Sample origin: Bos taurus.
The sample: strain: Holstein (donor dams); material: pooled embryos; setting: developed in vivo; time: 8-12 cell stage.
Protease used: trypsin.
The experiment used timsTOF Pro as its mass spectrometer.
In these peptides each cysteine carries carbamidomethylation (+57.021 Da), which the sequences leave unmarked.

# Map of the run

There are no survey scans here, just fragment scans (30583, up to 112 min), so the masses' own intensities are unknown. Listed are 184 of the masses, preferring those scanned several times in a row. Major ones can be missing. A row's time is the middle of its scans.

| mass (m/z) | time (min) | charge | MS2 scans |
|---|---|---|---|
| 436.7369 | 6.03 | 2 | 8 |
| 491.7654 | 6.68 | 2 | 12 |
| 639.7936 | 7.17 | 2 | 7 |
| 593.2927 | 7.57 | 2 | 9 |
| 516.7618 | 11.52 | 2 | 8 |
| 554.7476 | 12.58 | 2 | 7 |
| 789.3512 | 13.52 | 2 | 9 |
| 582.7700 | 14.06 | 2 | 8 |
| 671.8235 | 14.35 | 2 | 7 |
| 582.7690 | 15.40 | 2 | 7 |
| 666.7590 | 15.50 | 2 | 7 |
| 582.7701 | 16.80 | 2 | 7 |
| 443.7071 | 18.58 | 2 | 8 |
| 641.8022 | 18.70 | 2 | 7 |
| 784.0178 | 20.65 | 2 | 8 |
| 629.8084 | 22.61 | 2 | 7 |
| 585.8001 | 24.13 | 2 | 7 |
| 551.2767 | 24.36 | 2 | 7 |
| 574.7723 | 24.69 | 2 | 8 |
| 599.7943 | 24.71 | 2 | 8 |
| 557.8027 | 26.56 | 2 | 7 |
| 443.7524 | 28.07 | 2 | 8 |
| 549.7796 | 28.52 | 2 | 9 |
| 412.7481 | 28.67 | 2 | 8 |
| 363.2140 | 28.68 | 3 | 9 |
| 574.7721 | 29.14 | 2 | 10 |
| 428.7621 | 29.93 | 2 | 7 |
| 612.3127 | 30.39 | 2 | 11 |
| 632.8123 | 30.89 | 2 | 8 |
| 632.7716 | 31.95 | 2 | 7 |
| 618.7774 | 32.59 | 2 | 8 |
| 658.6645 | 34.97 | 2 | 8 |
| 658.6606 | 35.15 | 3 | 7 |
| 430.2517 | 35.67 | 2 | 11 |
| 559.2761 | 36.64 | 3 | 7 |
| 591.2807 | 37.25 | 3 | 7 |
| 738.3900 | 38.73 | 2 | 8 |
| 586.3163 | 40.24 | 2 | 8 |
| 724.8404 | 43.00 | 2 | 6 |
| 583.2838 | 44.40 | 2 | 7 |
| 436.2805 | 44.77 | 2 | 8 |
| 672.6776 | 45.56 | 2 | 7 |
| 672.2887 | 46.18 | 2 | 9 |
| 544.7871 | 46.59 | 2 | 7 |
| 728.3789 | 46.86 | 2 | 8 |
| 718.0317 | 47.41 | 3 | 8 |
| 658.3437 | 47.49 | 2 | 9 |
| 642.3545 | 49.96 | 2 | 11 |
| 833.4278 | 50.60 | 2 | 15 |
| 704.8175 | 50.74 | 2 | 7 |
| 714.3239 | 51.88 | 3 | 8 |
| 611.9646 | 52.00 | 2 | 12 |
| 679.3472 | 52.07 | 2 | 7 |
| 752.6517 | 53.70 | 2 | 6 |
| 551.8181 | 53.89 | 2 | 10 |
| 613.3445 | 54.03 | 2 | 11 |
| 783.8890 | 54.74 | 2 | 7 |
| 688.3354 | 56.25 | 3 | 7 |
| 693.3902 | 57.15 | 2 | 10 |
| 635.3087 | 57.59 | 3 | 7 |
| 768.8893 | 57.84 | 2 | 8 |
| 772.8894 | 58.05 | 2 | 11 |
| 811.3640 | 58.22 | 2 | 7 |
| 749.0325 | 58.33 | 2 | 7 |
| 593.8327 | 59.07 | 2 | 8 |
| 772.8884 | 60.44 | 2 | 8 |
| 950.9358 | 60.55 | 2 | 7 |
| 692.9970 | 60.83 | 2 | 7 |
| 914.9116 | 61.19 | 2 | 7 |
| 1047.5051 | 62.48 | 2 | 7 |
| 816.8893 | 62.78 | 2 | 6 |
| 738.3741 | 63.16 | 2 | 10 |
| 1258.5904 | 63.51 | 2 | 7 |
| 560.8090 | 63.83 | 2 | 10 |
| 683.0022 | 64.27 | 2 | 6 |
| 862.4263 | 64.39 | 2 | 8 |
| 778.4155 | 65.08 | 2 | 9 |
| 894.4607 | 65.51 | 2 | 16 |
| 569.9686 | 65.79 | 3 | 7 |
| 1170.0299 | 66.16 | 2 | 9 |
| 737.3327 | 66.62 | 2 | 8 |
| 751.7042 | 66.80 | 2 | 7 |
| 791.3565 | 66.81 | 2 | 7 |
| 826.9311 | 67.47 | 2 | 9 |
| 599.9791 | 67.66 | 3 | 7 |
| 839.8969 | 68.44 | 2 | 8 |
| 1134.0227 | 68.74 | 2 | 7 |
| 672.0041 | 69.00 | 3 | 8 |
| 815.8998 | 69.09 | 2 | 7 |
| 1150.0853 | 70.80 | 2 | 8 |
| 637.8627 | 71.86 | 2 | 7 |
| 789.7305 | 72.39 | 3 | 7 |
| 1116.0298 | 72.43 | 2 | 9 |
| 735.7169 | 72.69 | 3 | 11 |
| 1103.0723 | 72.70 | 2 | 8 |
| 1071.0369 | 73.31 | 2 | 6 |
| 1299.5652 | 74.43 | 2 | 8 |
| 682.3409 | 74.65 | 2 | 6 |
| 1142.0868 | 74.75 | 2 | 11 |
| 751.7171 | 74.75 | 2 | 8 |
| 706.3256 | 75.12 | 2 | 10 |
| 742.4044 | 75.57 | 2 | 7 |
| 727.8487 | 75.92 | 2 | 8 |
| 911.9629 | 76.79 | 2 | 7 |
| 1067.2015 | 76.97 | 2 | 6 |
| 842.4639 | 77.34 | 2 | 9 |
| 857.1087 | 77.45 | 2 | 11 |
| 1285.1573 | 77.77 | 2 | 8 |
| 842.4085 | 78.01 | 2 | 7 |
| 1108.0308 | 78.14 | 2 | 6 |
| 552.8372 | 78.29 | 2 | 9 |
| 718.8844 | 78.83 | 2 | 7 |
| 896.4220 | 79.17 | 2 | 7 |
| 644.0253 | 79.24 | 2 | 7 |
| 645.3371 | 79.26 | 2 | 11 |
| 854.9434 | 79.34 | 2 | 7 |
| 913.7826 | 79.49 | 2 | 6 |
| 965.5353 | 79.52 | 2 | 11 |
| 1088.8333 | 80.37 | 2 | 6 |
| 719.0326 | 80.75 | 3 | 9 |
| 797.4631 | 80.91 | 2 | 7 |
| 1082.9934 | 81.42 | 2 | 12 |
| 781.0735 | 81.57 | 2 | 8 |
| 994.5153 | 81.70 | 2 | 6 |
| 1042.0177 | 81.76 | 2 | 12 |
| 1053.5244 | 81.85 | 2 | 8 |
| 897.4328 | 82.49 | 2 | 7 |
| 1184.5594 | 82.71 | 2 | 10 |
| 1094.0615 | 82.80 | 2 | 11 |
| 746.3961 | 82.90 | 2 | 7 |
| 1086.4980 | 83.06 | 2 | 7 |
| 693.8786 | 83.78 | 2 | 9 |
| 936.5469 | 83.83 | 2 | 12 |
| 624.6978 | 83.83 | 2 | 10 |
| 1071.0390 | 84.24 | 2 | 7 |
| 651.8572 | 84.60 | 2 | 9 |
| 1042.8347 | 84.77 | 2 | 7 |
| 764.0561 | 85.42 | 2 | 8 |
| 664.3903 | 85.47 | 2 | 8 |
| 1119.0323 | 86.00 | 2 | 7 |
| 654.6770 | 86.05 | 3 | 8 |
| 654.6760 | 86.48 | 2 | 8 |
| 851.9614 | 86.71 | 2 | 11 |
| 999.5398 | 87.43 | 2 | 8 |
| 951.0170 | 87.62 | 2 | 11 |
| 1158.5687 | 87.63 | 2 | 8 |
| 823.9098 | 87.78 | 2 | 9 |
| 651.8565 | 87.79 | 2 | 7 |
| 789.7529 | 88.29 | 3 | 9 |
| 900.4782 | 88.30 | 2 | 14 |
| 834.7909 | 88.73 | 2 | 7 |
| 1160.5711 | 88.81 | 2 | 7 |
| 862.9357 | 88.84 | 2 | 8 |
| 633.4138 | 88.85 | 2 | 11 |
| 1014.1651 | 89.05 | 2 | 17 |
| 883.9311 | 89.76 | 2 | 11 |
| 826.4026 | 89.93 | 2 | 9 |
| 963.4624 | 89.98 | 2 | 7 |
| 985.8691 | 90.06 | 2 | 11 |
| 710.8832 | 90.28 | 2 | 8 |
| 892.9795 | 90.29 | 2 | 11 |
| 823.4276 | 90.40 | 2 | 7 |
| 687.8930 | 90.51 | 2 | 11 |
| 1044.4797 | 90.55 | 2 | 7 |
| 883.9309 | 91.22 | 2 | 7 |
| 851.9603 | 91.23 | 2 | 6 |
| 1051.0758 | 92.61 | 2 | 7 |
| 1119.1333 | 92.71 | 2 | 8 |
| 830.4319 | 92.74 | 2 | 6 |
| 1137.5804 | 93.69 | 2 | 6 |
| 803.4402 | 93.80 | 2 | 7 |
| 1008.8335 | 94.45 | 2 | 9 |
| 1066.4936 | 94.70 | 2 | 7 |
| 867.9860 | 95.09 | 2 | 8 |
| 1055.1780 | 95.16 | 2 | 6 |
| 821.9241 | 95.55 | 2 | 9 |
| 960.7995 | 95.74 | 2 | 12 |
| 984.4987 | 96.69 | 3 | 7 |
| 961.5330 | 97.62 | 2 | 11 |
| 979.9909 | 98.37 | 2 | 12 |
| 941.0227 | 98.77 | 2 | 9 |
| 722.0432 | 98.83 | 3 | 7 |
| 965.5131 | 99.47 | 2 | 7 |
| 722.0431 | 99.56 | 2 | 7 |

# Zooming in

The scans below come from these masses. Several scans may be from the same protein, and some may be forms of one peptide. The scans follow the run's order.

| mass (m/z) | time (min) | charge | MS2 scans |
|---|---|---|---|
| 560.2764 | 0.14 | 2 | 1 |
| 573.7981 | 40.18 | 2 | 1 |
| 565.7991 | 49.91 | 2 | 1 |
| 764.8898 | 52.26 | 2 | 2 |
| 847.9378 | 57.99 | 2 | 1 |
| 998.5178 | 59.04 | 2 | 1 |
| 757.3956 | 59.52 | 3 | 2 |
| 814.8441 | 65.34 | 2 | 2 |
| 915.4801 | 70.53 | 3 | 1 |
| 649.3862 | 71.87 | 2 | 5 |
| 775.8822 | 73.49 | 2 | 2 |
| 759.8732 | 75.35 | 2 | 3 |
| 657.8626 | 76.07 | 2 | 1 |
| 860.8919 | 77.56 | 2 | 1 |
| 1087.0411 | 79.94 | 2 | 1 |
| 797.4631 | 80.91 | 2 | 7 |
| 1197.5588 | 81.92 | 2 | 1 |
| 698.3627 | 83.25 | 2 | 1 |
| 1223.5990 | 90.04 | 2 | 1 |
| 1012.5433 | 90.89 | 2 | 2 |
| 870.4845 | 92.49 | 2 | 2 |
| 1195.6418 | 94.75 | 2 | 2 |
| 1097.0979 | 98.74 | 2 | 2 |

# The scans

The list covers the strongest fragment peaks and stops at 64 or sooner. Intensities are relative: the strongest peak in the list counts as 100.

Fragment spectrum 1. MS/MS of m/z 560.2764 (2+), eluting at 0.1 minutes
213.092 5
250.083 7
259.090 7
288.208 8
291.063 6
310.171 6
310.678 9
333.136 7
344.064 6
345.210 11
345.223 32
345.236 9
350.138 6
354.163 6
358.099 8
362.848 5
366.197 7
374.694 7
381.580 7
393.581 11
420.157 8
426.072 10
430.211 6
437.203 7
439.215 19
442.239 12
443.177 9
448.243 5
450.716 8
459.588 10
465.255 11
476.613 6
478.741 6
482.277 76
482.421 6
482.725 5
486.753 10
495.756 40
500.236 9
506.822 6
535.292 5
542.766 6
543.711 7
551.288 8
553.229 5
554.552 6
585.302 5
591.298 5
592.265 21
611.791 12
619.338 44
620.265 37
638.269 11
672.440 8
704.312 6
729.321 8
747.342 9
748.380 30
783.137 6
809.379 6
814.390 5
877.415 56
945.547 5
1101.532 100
Sequence: ELEEHHGIR [secure]
Protein: Transaldolase (TALDO1, Q2TBL6)
Peak assignments: 259.090 internal EE; 310.171 y5 2+; 345.223 y3; 354.163 b3-H2O; 374.694 y6 2+; 430.211 y7-H2O 2+; 439.215 y7 2+; 465.255 y4-NH3; 482.277 y4; 486.753 y8-H2O 2+; 495.756 y8 2+; 619.338 y5; 620.265 b5-H2O; 638.269 b5; 748.380 y6; 877.415 y7

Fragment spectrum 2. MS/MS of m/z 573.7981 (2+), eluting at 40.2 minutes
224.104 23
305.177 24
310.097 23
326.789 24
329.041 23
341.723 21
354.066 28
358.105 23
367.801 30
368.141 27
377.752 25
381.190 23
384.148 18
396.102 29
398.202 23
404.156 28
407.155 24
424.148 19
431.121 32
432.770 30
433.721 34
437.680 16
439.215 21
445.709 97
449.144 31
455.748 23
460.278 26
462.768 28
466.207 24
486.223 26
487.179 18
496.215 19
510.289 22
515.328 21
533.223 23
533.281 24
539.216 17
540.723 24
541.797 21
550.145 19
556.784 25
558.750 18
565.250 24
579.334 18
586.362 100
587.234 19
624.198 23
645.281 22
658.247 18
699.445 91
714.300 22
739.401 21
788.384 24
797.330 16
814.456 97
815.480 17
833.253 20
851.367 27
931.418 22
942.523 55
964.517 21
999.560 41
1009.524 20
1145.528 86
Sequence: M[+15.9949]GQDLAQVLR [secure]
Protein: Integrin beta (ITGB4, E1B864)
Peak assignments: 384.148 b4-CH4SO; 431.121 b4-NH3; 462.768 y8-H2O 2+; 515.328 y4; 541.797 p-CH4SO 2+; 586.362 y5; 699.445 y6; 814.456 y7; 942.523 y8; 999.560 y9

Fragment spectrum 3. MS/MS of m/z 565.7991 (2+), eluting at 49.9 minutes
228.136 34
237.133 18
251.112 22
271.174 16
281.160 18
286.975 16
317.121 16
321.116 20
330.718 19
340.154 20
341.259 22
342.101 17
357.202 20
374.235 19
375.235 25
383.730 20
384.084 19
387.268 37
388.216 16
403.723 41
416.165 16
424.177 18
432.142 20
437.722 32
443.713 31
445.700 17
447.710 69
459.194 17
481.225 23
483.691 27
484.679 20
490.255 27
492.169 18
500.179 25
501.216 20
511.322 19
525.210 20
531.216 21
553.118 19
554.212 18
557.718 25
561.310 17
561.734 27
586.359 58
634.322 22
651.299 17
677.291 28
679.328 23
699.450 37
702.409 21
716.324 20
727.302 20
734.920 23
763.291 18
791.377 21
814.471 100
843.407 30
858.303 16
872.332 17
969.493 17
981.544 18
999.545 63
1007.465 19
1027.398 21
Compared with scan 2, the neutral mass is about 16.00 Da lighter. Shared peaks include scan 2's y5, y6, y7 and y9.
Sequence: MGQDLAQVLR [secure]
Protein: Integrin beta (ITGB4, E1B864)
Peak assignments: 271.174 y2-NH3; 317.121 b3; 387.268 y3; 586.359 y5; 699.450 y6; 727.302 b7-NH3; 814.471 y7; 843.407 b8; 981.544 y9-H2O; 999.545 y9

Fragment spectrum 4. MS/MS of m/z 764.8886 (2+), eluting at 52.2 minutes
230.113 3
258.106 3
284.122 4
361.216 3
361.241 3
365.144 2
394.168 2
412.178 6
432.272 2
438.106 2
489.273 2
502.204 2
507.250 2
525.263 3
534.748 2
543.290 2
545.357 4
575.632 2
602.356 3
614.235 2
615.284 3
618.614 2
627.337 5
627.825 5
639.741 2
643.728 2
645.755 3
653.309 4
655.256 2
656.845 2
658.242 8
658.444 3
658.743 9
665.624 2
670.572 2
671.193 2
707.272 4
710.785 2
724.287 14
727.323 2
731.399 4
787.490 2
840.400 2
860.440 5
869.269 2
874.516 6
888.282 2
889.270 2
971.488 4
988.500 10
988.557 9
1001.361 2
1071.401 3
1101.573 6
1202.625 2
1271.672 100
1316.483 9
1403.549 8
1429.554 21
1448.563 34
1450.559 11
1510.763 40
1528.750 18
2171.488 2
Sequence: QEPGENSEILATLK [secure]
Protein: Glutathione peroxidase 3 (GPX3, P37141)
Peak assignments: 230.113 a2; 258.106 b2; 284.122 internal EPG; 361.241 y3; 394.168 b4-H2O; 412.178 b4; 545.357 y5; 614.235 internal PGENSE; 627.337 y12-H2O 2+; 627.825 y12-NH3 2+; 655.256 b6; 658.444 y6; 724.287 b7-H2O; 787.490 y7; 874.516 y8; 988.557 y9; 1271.672 y12

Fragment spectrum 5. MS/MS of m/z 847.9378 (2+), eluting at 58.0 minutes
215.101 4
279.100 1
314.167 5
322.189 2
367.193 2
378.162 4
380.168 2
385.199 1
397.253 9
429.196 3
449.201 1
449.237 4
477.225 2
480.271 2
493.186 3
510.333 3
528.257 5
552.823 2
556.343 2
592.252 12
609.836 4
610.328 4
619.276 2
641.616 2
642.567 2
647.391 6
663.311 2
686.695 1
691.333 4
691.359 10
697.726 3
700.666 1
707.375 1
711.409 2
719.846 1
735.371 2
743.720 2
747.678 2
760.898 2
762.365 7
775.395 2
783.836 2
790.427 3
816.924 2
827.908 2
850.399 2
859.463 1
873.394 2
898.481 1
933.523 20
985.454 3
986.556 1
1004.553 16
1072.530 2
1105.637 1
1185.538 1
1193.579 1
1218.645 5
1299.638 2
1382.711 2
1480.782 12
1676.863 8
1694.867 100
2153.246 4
Sequence: DVVYDVASQAHLHLK [secure]
Protein: NADH dehydrogenase (ubiquinone) complex I, assembly factor 6 (NDUFAF6, A7YVD7)
Peak assignments: 215.101 b2; 314.167 b3; 378.162 internal VYD; 397.253 y3; 449.201 internal YDVA; 449.237 a4; 477.225 b4; 510.333 y4; 592.252 b5; 609.836 y11 2+; 647.391 y5; 691.333 b6; 691.359 y12 2+; 762.365 b7; 790.427 y14 2+; 933.523 y8; 986.556 y9-H2O; 1004.553 y9; 1185.538 b11; 1218.645 y11; 1480.782 y13; 1694.867 p

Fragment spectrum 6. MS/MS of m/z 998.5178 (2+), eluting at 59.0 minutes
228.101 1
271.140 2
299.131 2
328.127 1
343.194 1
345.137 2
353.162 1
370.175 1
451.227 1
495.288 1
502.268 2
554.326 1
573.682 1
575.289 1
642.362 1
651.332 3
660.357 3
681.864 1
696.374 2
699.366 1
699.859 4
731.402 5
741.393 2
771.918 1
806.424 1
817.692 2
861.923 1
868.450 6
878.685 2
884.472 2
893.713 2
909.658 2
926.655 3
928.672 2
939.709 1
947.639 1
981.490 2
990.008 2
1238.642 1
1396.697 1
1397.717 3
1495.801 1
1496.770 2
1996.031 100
Sequence: ASASAIVSAQELHAGLSEVR [probable]
Protein: Glutamate rich 3 (ERICH3, A0AAA9T0X5)
Peak assignments: 299.131 b4-H2O; 660.357 y6; 861.923 b18 2+; 868.450 y8; 990.008 p-NH3 2+; 1396.697 y13

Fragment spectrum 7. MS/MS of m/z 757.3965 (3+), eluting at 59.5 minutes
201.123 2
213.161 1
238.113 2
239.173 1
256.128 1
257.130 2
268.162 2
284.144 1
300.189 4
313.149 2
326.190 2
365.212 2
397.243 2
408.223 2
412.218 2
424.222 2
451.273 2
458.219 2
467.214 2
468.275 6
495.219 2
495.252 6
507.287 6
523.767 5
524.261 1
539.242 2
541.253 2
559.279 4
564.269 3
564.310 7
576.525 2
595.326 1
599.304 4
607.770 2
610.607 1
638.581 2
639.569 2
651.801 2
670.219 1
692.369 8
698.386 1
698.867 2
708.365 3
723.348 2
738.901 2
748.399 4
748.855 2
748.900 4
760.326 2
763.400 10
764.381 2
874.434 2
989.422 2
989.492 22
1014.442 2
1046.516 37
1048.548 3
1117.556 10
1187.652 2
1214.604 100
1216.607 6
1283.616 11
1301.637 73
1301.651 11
Sequence: unidentified

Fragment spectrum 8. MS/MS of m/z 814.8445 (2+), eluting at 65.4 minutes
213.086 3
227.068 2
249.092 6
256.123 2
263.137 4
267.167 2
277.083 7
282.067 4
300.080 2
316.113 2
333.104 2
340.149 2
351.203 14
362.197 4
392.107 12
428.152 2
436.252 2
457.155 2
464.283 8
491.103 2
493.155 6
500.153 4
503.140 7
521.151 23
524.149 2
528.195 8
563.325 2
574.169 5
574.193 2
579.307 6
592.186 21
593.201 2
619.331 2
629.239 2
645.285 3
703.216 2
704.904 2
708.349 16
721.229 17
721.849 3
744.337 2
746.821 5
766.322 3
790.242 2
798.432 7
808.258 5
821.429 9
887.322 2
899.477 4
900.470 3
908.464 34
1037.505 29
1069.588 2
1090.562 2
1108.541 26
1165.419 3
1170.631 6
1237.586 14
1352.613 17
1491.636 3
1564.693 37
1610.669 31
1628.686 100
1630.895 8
Sequence: M[+15.9949]EDEAESLEDLGFK [secure]
Protein: Fibrinogen alpha chain (FGA, P02672)
Peak assignments: 213.086 b2-CH4SO; 249.092 a2; 277.083 b2; 316.113 internal DEA; 351.203 y3; 392.107 b3; 457.155 b4-CH4SO; 464.283 y4; 493.155 a4; 503.140 b4-H2O; 521.151 b4; 579.307 y5; 592.186 b5; 703.216 b6-H2O; 708.349 y6; 721.229 b6; 790.242 b7-H2O; 808.258 b7; 821.429 y7; 908.464 y8; 1037.505 y9; 1108.541 y10; 1165.419 b10; 1237.586 y11; 1352.613 y12; 1628.686 p

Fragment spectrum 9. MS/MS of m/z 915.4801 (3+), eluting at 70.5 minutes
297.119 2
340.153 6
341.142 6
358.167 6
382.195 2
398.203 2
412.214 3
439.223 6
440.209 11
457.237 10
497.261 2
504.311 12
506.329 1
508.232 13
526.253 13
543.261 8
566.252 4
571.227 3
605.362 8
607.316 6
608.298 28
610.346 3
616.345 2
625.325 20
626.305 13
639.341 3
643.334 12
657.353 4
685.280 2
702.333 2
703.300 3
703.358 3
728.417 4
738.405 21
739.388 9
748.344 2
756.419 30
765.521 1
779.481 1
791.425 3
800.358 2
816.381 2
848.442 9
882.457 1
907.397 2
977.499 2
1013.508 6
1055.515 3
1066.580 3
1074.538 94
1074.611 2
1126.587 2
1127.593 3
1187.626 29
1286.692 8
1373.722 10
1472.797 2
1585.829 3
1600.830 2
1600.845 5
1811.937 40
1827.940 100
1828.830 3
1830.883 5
Sequence: not identified
Several fragments fit a peptide of similar m/z: QTQVSVLPEGGETPLFK, charge 2, m/z 915.48; its peaks: 605.362 y5; 756.419 b7; 791.425 y7; 977.499 y9; 1187.626 y11; 1286.692 y12; 1472.797 y14

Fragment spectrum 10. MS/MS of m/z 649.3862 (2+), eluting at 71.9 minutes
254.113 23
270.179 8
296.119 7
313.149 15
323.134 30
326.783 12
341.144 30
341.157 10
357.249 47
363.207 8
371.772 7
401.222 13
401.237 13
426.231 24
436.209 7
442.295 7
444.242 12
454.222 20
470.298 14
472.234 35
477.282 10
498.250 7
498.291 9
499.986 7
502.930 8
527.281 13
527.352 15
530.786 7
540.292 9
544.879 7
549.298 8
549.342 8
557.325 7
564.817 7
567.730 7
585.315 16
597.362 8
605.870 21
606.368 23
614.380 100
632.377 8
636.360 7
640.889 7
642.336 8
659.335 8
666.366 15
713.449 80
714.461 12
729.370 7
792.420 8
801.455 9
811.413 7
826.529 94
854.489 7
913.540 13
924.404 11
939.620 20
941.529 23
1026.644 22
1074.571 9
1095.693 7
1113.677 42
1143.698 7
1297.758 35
Sequence: SPSSLLVSGLPIK [secure]
Protein: TCL1 family AKT coactivator B (TCL1B, G3N1Y7)
Peak assignments: 254.113 b3-H2O; 341.144 b4-H2O; 357.249 y3; 401.237 internal SSLL; 444.242 a5; 454.222 b5-H2O; 472.234 b5; 498.291 internal PSSLL; 527.352 y5; 557.325 a6; 585.315 b6; 597.362 y6-NH3; 605.870 y12 2+; 606.368 y12 2+ 13C; 614.380 y6; 666.366 b7-H2O; 713.449 y7; 826.529 y8; 939.620 y9; 941.529 b10; 1026.644 y10; 1113.677 y11; 1297.758 p

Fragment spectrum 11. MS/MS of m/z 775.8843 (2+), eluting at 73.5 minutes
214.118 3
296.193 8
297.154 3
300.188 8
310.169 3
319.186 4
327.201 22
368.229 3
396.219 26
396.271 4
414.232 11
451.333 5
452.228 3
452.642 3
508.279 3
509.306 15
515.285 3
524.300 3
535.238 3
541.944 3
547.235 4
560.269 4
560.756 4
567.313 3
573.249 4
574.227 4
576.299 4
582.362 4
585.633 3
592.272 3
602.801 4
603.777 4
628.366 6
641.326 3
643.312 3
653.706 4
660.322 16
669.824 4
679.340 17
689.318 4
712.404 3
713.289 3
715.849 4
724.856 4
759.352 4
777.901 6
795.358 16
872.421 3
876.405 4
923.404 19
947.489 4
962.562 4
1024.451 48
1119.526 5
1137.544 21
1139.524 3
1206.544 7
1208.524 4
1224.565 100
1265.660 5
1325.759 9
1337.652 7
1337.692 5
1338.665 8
Sequence: NVISLTEDVEEFR [secure]
Protein: Integrin beta (ITGB4, E1B864)
Peak assignments: 214.118 b2; 300.188 internal VIS; 327.201 b3; 396.219 b4-H2O; 414.232 b4; 509.306 b5-H2O; 560.269 y9-H2O 2+; 560.756 y9-NH3 2+; 603.777 y10-H2O 2+; 628.366 b6; 660.322 y11-H2O 2+; 679.340 y5; 923.404 y7; 1024.451 y8; 1119.526 y9-H2O; 1137.544 y9; 1224.565 y10; 1337.652 y11; 1338.665 y11 13C

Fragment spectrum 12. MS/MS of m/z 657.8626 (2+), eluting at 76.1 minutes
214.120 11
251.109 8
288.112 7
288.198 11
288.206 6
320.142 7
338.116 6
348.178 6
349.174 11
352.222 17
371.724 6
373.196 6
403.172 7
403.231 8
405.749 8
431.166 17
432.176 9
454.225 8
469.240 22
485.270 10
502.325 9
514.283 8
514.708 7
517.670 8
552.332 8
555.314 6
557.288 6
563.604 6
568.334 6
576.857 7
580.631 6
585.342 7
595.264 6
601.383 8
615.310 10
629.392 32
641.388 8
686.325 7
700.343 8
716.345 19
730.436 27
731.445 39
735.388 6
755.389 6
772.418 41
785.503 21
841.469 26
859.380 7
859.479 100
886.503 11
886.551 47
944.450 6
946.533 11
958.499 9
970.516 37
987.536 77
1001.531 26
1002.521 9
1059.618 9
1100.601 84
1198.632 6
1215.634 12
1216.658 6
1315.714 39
Sequence: VDIQETILDLR [secure]
Protein: Dynein axonemal assembly factor 6 (DNAAF6, A0A3Q1LT88)
Peak assignments: 288.206 y2; 403.231 y3; 485.270 y8-H2O 2+; 629.392 y5; 686.325 b6; 730.436 y6; 841.469 y7-H2O; 859.479 y7; 970.516 y8-NH3; 987.536 y8; 1100.601 y9; 1198.632 y10-NH3; 1215.634 y10

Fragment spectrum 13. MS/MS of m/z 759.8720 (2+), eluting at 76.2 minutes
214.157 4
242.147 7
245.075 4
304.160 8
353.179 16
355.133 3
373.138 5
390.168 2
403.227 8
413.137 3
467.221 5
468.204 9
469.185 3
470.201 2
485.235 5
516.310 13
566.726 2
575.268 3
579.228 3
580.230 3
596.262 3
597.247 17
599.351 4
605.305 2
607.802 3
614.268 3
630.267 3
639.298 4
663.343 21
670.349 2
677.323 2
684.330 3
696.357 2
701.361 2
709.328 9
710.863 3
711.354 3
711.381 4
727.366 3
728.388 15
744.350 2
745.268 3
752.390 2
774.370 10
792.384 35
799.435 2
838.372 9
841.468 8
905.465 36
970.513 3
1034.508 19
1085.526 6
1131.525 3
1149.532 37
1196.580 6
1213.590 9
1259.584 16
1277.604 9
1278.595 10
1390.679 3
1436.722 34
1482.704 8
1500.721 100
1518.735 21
Sequence: QLQDELEM[+15.9949]LVER [secure]
Protein: 26S proteasome non-ATPase regulatory subunit 2 (PSMD2, P56701)
Peak assignments: 214.157 a2; 242.147 b2; 245.075 internal DE; 304.160 y2; 353.179 b3-NH3; 390.168 internal LEM[+15.9949]; 403.227 y3; 467.221 b4-H2O; 468.204 b4-NH3; 485.235 b4; 516.310 y4; 575.268 y9 2+; 596.262 b5-H2O; 597.247 b5-NH3; 614.268 b5; 639.298 y10 2+; 663.343 y5; 727.366 b6; 728.388 y6-CH4SO; 774.370 y6-H2O; 792.384 y6; 838.372 b7-H2O; 841.468 y7-CH4SO; 905.465 y7; 970.513 y8-CH4SO; 1034.508 y8; 1131.525 y9-H2O; 1149.532 y9; 1213.590 y10-CH4SO; 1259.584 y10-H2O; 1277.604 y10; 1390.679 y11; 1518.735 p

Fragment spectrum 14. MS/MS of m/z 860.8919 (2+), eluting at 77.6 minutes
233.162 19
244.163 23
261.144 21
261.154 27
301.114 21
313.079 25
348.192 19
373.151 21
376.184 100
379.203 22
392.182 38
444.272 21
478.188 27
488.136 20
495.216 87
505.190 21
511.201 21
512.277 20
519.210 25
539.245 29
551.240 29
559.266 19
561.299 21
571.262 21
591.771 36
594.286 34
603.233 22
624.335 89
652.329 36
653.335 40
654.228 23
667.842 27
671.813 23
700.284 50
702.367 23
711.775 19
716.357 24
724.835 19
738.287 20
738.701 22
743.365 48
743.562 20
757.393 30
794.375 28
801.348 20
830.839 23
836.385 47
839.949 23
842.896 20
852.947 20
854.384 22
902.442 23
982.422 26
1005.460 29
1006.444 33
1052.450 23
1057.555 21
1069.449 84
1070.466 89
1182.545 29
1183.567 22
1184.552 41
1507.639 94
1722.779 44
Sequence: FLDYLSDLCVSM[+15.9949]NK [secure]
Protein: Inositol 1,4,5-trisphosphate-gated calcium channel ITPR1 (ITPR1, Q9TU34)
Peak assignments: 233.162 a2; 261.154 y2; 348.192 a3; 376.184 b3; 478.188 y4-NH3; 495.216 y4; 539.245 b4; 591.771 y10 2+; 594.286 y5; 624.335 a5; 652.329 b5; 836.385 b7-H2O; 854.384 b7; 982.422 y8; 1005.460 y9-CH4SO; 1069.449 y9; 1182.545 y10

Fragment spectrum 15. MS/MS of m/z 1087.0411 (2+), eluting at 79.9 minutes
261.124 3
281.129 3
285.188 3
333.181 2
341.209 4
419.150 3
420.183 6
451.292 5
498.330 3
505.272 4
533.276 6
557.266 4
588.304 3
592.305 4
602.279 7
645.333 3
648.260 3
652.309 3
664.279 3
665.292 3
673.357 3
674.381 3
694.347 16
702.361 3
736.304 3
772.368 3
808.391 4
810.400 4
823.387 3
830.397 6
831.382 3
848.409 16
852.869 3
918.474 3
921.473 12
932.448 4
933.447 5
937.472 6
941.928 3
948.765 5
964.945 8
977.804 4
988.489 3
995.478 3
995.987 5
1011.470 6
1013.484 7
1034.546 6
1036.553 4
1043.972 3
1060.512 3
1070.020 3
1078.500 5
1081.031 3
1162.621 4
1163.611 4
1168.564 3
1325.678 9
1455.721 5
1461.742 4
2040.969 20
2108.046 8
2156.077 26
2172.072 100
Sequence: ALQGYSVEYQLLNGGELYR [probable]
Protein: Integrin beta (ITGB4, E1B864)
Peak assignments: 285.188 a3; 694.347 y6; 808.391 y7; 830.397 b8-H2O; 831.382 b8-NH3; 848.409 b8; 921.473 y8; 1011.470 b9; 1034.546 y9; 1162.621 y10; 1325.678 y11; 1461.742 b13-H2O

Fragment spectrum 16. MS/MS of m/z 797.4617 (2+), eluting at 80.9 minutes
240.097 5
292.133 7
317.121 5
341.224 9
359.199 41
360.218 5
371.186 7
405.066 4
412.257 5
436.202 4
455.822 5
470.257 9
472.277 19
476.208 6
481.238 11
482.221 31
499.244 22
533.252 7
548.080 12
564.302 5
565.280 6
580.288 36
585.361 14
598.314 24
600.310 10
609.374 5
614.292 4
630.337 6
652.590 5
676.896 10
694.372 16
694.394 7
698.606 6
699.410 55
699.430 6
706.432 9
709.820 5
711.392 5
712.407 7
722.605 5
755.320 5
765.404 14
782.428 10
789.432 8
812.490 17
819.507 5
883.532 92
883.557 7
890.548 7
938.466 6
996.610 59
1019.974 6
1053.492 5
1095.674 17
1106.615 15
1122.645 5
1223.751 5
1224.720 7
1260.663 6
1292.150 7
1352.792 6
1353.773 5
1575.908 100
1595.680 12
Sequence: QLEQVIAINLLPSR [secure]
Protein: Fibrinogen alpha chain (FGA, P02672)
Peak assignments: 359.199 y3; 371.186 b3; 470.257 internal LEQV; 472.277 y4; 481.238 b4-H2O; 482.221 b4-NH3; 499.244 b4; 585.361 y5; 598.314 b5; 676.896 y12 2+; 694.372 b6-NH3; 699.410 y6; 711.392 b6; 765.404 b7-NH3; 782.428 b7; 812.490 y7; 883.532 y8; 996.610 y9; 1095.674 y10; 1122.645 b10; 1223.751 y11; 1352.792 y12

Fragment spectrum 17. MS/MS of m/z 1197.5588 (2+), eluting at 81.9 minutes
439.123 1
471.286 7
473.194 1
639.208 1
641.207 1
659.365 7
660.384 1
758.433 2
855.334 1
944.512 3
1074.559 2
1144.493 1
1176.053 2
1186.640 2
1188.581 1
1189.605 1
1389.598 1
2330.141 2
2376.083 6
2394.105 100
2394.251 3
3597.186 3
Sequence: AGM[+15.9949]SM[+15.9949]EQAQELLEWVSTPQVK [probable]
Protein: Glutathione S-transferase kappa (GSTK1, A0AAA9TW47)
Peak assignments: 471.286 y4; 639.208 b6; 659.365 y6; 758.433 y7; 944.512 y8; 1186.640 y10; 2394.105 p

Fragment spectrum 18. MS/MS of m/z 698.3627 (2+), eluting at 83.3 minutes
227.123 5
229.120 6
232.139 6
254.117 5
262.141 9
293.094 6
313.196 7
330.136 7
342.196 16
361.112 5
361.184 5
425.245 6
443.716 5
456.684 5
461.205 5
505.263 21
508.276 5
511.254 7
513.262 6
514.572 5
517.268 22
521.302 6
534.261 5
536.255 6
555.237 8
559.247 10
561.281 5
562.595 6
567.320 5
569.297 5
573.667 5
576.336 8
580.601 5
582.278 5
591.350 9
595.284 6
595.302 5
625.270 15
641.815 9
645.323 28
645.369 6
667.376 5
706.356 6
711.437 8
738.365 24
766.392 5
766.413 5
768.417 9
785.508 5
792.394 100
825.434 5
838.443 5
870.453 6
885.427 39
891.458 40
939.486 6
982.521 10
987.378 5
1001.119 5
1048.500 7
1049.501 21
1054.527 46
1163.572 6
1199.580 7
Sequence: DILYVFQGIDGR [secure]
Protein: Tubulin gamma complex component 3 (TUBGCP3, E1BNG7)
Peak assignments: 229.120 b2; 232.139 y2; 330.136 y3-NH3; 342.196 b3; 505.263 b4; 517.268 y5; 645.323 y6; 792.394 y7; 891.458 y8; 1054.527 y9

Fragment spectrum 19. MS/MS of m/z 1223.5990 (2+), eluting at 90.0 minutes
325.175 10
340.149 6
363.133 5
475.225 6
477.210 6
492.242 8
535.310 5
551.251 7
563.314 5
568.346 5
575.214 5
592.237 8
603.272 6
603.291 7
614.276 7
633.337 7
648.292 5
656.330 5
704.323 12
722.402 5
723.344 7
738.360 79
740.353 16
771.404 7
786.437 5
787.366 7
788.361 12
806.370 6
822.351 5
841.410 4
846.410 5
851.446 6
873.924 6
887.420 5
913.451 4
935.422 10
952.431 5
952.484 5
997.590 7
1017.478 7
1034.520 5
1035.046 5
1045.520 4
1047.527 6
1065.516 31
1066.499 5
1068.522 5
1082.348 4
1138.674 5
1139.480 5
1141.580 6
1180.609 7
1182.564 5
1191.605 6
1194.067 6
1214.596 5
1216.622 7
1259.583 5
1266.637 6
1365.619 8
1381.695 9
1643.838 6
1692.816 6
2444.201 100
Sequence: DVM[+15.9949]LQTTFLDSINTLPTTYEK [probable]
Protein: Complement component C9 (C9, Q3MHN2)
Peak assignments: 475.225 b4; 603.272 b5; 704.323 b6; 738.360 y6; 787.366 b7-H2O; 788.361 b7-NH3; 851.446 y7; 913.451 y16-H2O 2+; 935.422 b8-NH3; 952.431 b8; 952.484 y8; 1034.520 y18-NH3 2+; 1047.527 b9-H2O; 1065.516 b9; 1214.596 p-H2O 2+; 1266.637 y11; 1381.695 y12

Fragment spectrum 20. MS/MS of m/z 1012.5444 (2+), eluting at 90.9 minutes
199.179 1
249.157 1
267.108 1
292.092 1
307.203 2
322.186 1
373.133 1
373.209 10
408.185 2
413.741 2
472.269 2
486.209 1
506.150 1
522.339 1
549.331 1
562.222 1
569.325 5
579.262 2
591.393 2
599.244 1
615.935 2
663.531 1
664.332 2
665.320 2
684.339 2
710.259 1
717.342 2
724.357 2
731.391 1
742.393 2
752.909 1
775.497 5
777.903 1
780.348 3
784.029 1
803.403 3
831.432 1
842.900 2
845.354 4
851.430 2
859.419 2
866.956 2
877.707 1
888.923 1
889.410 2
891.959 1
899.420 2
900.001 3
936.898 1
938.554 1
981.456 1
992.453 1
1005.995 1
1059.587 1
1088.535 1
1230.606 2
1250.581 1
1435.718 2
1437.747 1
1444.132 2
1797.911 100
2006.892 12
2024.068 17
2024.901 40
Sequence: ILPPGLLAYLDSSDPVPEK [probable]
Protein: DnaJ heat shock protein family (Hsp40) member C13 (DNAJC13, A0AAA9SZH0)
Peak assignments: 199.179 a2; 373.209 y3; 472.269 y4; 549.331 internal PPGLLA; 569.325 y5; 591.393 b6; 684.339 y6; 717.342 y13 2+; 775.497 b8; 938.554 b9; 1437.747 b14-H2O; 1797.911 y17; 2024.068 p

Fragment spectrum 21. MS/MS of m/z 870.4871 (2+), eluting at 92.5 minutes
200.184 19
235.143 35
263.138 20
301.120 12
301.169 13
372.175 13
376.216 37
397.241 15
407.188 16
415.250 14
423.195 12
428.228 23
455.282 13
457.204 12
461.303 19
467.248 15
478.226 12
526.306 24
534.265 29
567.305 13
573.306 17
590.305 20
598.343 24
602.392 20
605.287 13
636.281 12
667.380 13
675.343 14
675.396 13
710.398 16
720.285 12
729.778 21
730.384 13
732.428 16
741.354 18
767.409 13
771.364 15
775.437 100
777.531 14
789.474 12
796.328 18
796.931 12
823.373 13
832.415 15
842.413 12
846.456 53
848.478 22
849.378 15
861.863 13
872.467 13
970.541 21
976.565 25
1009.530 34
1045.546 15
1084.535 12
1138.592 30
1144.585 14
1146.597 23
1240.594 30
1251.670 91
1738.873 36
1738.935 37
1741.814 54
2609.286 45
Sequence: VYLILEYAPLGAVYR [probable]
Protein: Aurora kinase A (AURKA, Q2TA06)
Peak assignments: 235.143 a2; 263.138 b2; 376.216 b3; 602.392 b5; 775.437 y7; 1009.530 y9; 1138.592 y10; 1251.670 y11

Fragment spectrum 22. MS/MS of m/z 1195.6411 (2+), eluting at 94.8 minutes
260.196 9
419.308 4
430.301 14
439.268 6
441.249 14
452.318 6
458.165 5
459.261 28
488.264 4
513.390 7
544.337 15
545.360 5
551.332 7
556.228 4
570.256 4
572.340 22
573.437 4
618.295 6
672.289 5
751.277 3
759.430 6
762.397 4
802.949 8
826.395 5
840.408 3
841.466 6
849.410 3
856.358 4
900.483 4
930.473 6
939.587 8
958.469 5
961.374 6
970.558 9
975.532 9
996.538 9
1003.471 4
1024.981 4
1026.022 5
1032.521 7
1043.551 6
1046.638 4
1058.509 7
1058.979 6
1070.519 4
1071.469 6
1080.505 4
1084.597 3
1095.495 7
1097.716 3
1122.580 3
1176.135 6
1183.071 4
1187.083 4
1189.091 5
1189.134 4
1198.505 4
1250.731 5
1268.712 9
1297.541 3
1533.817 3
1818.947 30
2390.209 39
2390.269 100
Sequence: IITMLPTSINAIEAYSGANGILK [probable]
Protein: 3-hydroxyisobutyrate dehydrogenase, mitochondrial (HIBADH, Q2HJD7)
Peak assignments: 260.196 y2; 430.301 y4; 441.249 b4-H2O; 459.261 b4; 544.337 y5; 572.340 b5; 759.430 y8; 970.558 b9; 975.532 y10-H2O; 1084.597 b10; 1122.580 y11; 1268.712 b12; 1533.817 y15; 1818.947 y18; 2390.269 p

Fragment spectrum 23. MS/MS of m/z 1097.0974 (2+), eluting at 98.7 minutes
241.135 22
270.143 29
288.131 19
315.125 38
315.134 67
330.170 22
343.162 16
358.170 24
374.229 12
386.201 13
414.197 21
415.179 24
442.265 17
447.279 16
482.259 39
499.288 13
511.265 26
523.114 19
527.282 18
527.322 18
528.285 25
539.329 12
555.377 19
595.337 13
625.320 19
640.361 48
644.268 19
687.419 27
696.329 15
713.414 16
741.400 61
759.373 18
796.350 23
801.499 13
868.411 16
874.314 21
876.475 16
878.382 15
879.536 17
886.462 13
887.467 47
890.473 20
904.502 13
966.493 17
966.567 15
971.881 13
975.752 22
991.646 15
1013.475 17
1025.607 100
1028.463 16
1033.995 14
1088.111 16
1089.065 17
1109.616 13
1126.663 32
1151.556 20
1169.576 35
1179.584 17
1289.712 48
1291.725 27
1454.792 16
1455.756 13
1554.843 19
Sequence: AGADVIITYYTPQLLQWLK [secure]
Protein: Delta-aminolevulinic acid dehydratase (ALAD, Q58DK5)
Peak assignments: 315.134 b4; 343.162 internal GADV; 386.201 a5; 414.197 b5; 499.288 a6; 527.282 b6; 640.361 b7; 687.419 y5; 713.414 a8; 741.400 b8; 886.462 b9-H2O; 1025.607 y8; 1088.111 p-H2O 2+; 1109.616 y9-NH3; 1126.663 y9; 1289.712 y10

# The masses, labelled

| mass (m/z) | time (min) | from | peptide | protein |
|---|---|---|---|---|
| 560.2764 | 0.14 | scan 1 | ELEEHHGIR | TALDO1 |
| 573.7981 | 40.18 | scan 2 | M[+15.9949]GQDLAQVLR | ITGB4 |
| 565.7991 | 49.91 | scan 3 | MGQDLAQVLR | ITGB4 |
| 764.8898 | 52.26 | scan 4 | QEPGENSEILATLK | GPX3 |
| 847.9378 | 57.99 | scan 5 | DVVYDVASQAHLHLK | NDUFAF6 |
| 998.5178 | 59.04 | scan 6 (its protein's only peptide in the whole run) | ASASAIVSAQELHAGLSEVR | ERICH3 (rests on one peptide) |
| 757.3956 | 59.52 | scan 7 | unlabelled | - |
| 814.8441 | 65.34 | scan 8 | M[+15.9949]EDEAESLEDLGFK | FGA |
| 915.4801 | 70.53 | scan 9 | unlabelled | - |
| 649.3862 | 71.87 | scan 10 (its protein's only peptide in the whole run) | SPSSLLVSGLPIK | TCL1B (rests on one peptide) |
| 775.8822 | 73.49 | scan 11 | NVISLTEDVEEFR | ITGB4 |
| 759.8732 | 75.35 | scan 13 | QLQDELEM[+15.9949]LVER | PSMD2 |
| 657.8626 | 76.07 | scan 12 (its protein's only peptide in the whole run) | VDIQETILDLR | DNAAF6 (rests on one peptide) |
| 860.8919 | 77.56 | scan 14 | FLDYLSDLCVSM[+15.9949]NK | ITPR1 |
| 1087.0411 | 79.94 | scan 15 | ALQGYSVEYQLLNGGELYR | ITGB4 |
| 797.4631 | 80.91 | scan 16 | QLEQVIAINLLPSR | FGA |
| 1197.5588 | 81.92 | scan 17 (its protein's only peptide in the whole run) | AGM[+15.9949]SM[+15.9949]EQAQELLEWVSTPQVK | GSTK1 (rests on one peptide) |
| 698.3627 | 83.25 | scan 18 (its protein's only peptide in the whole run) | DILYVFQGIDGR | TUBGCP3 (rests on one peptide) |
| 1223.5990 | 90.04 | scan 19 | DVM[+15.9949]LQTTFLDSINTLPTTYEK | C9 |
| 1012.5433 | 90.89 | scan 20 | ILPPGLLAYLDSSDPVPEK | DNAJC13 |
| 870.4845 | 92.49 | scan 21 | VYLILEYAPLGAVYR | AURKA |
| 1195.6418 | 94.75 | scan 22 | IITMLPTSINAIEAYSGANGILK | HIBADH |
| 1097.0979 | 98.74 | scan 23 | AGADVIITYYTPQLLQWLK | ALAD |

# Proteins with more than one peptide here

- Scans 2, 3, 11 and 15: 3 peptides of Integrin beta (ITGB4, E1B864). These scans cover residues 152-161, 205-217 and 1549-1567 of its 1814 residues.
- Scans 8 and 16: 2 peptides of Fibrinogen alpha chain (FGA, P02672). These scans cover residues 206-219 and 572-585 of its 615 residues.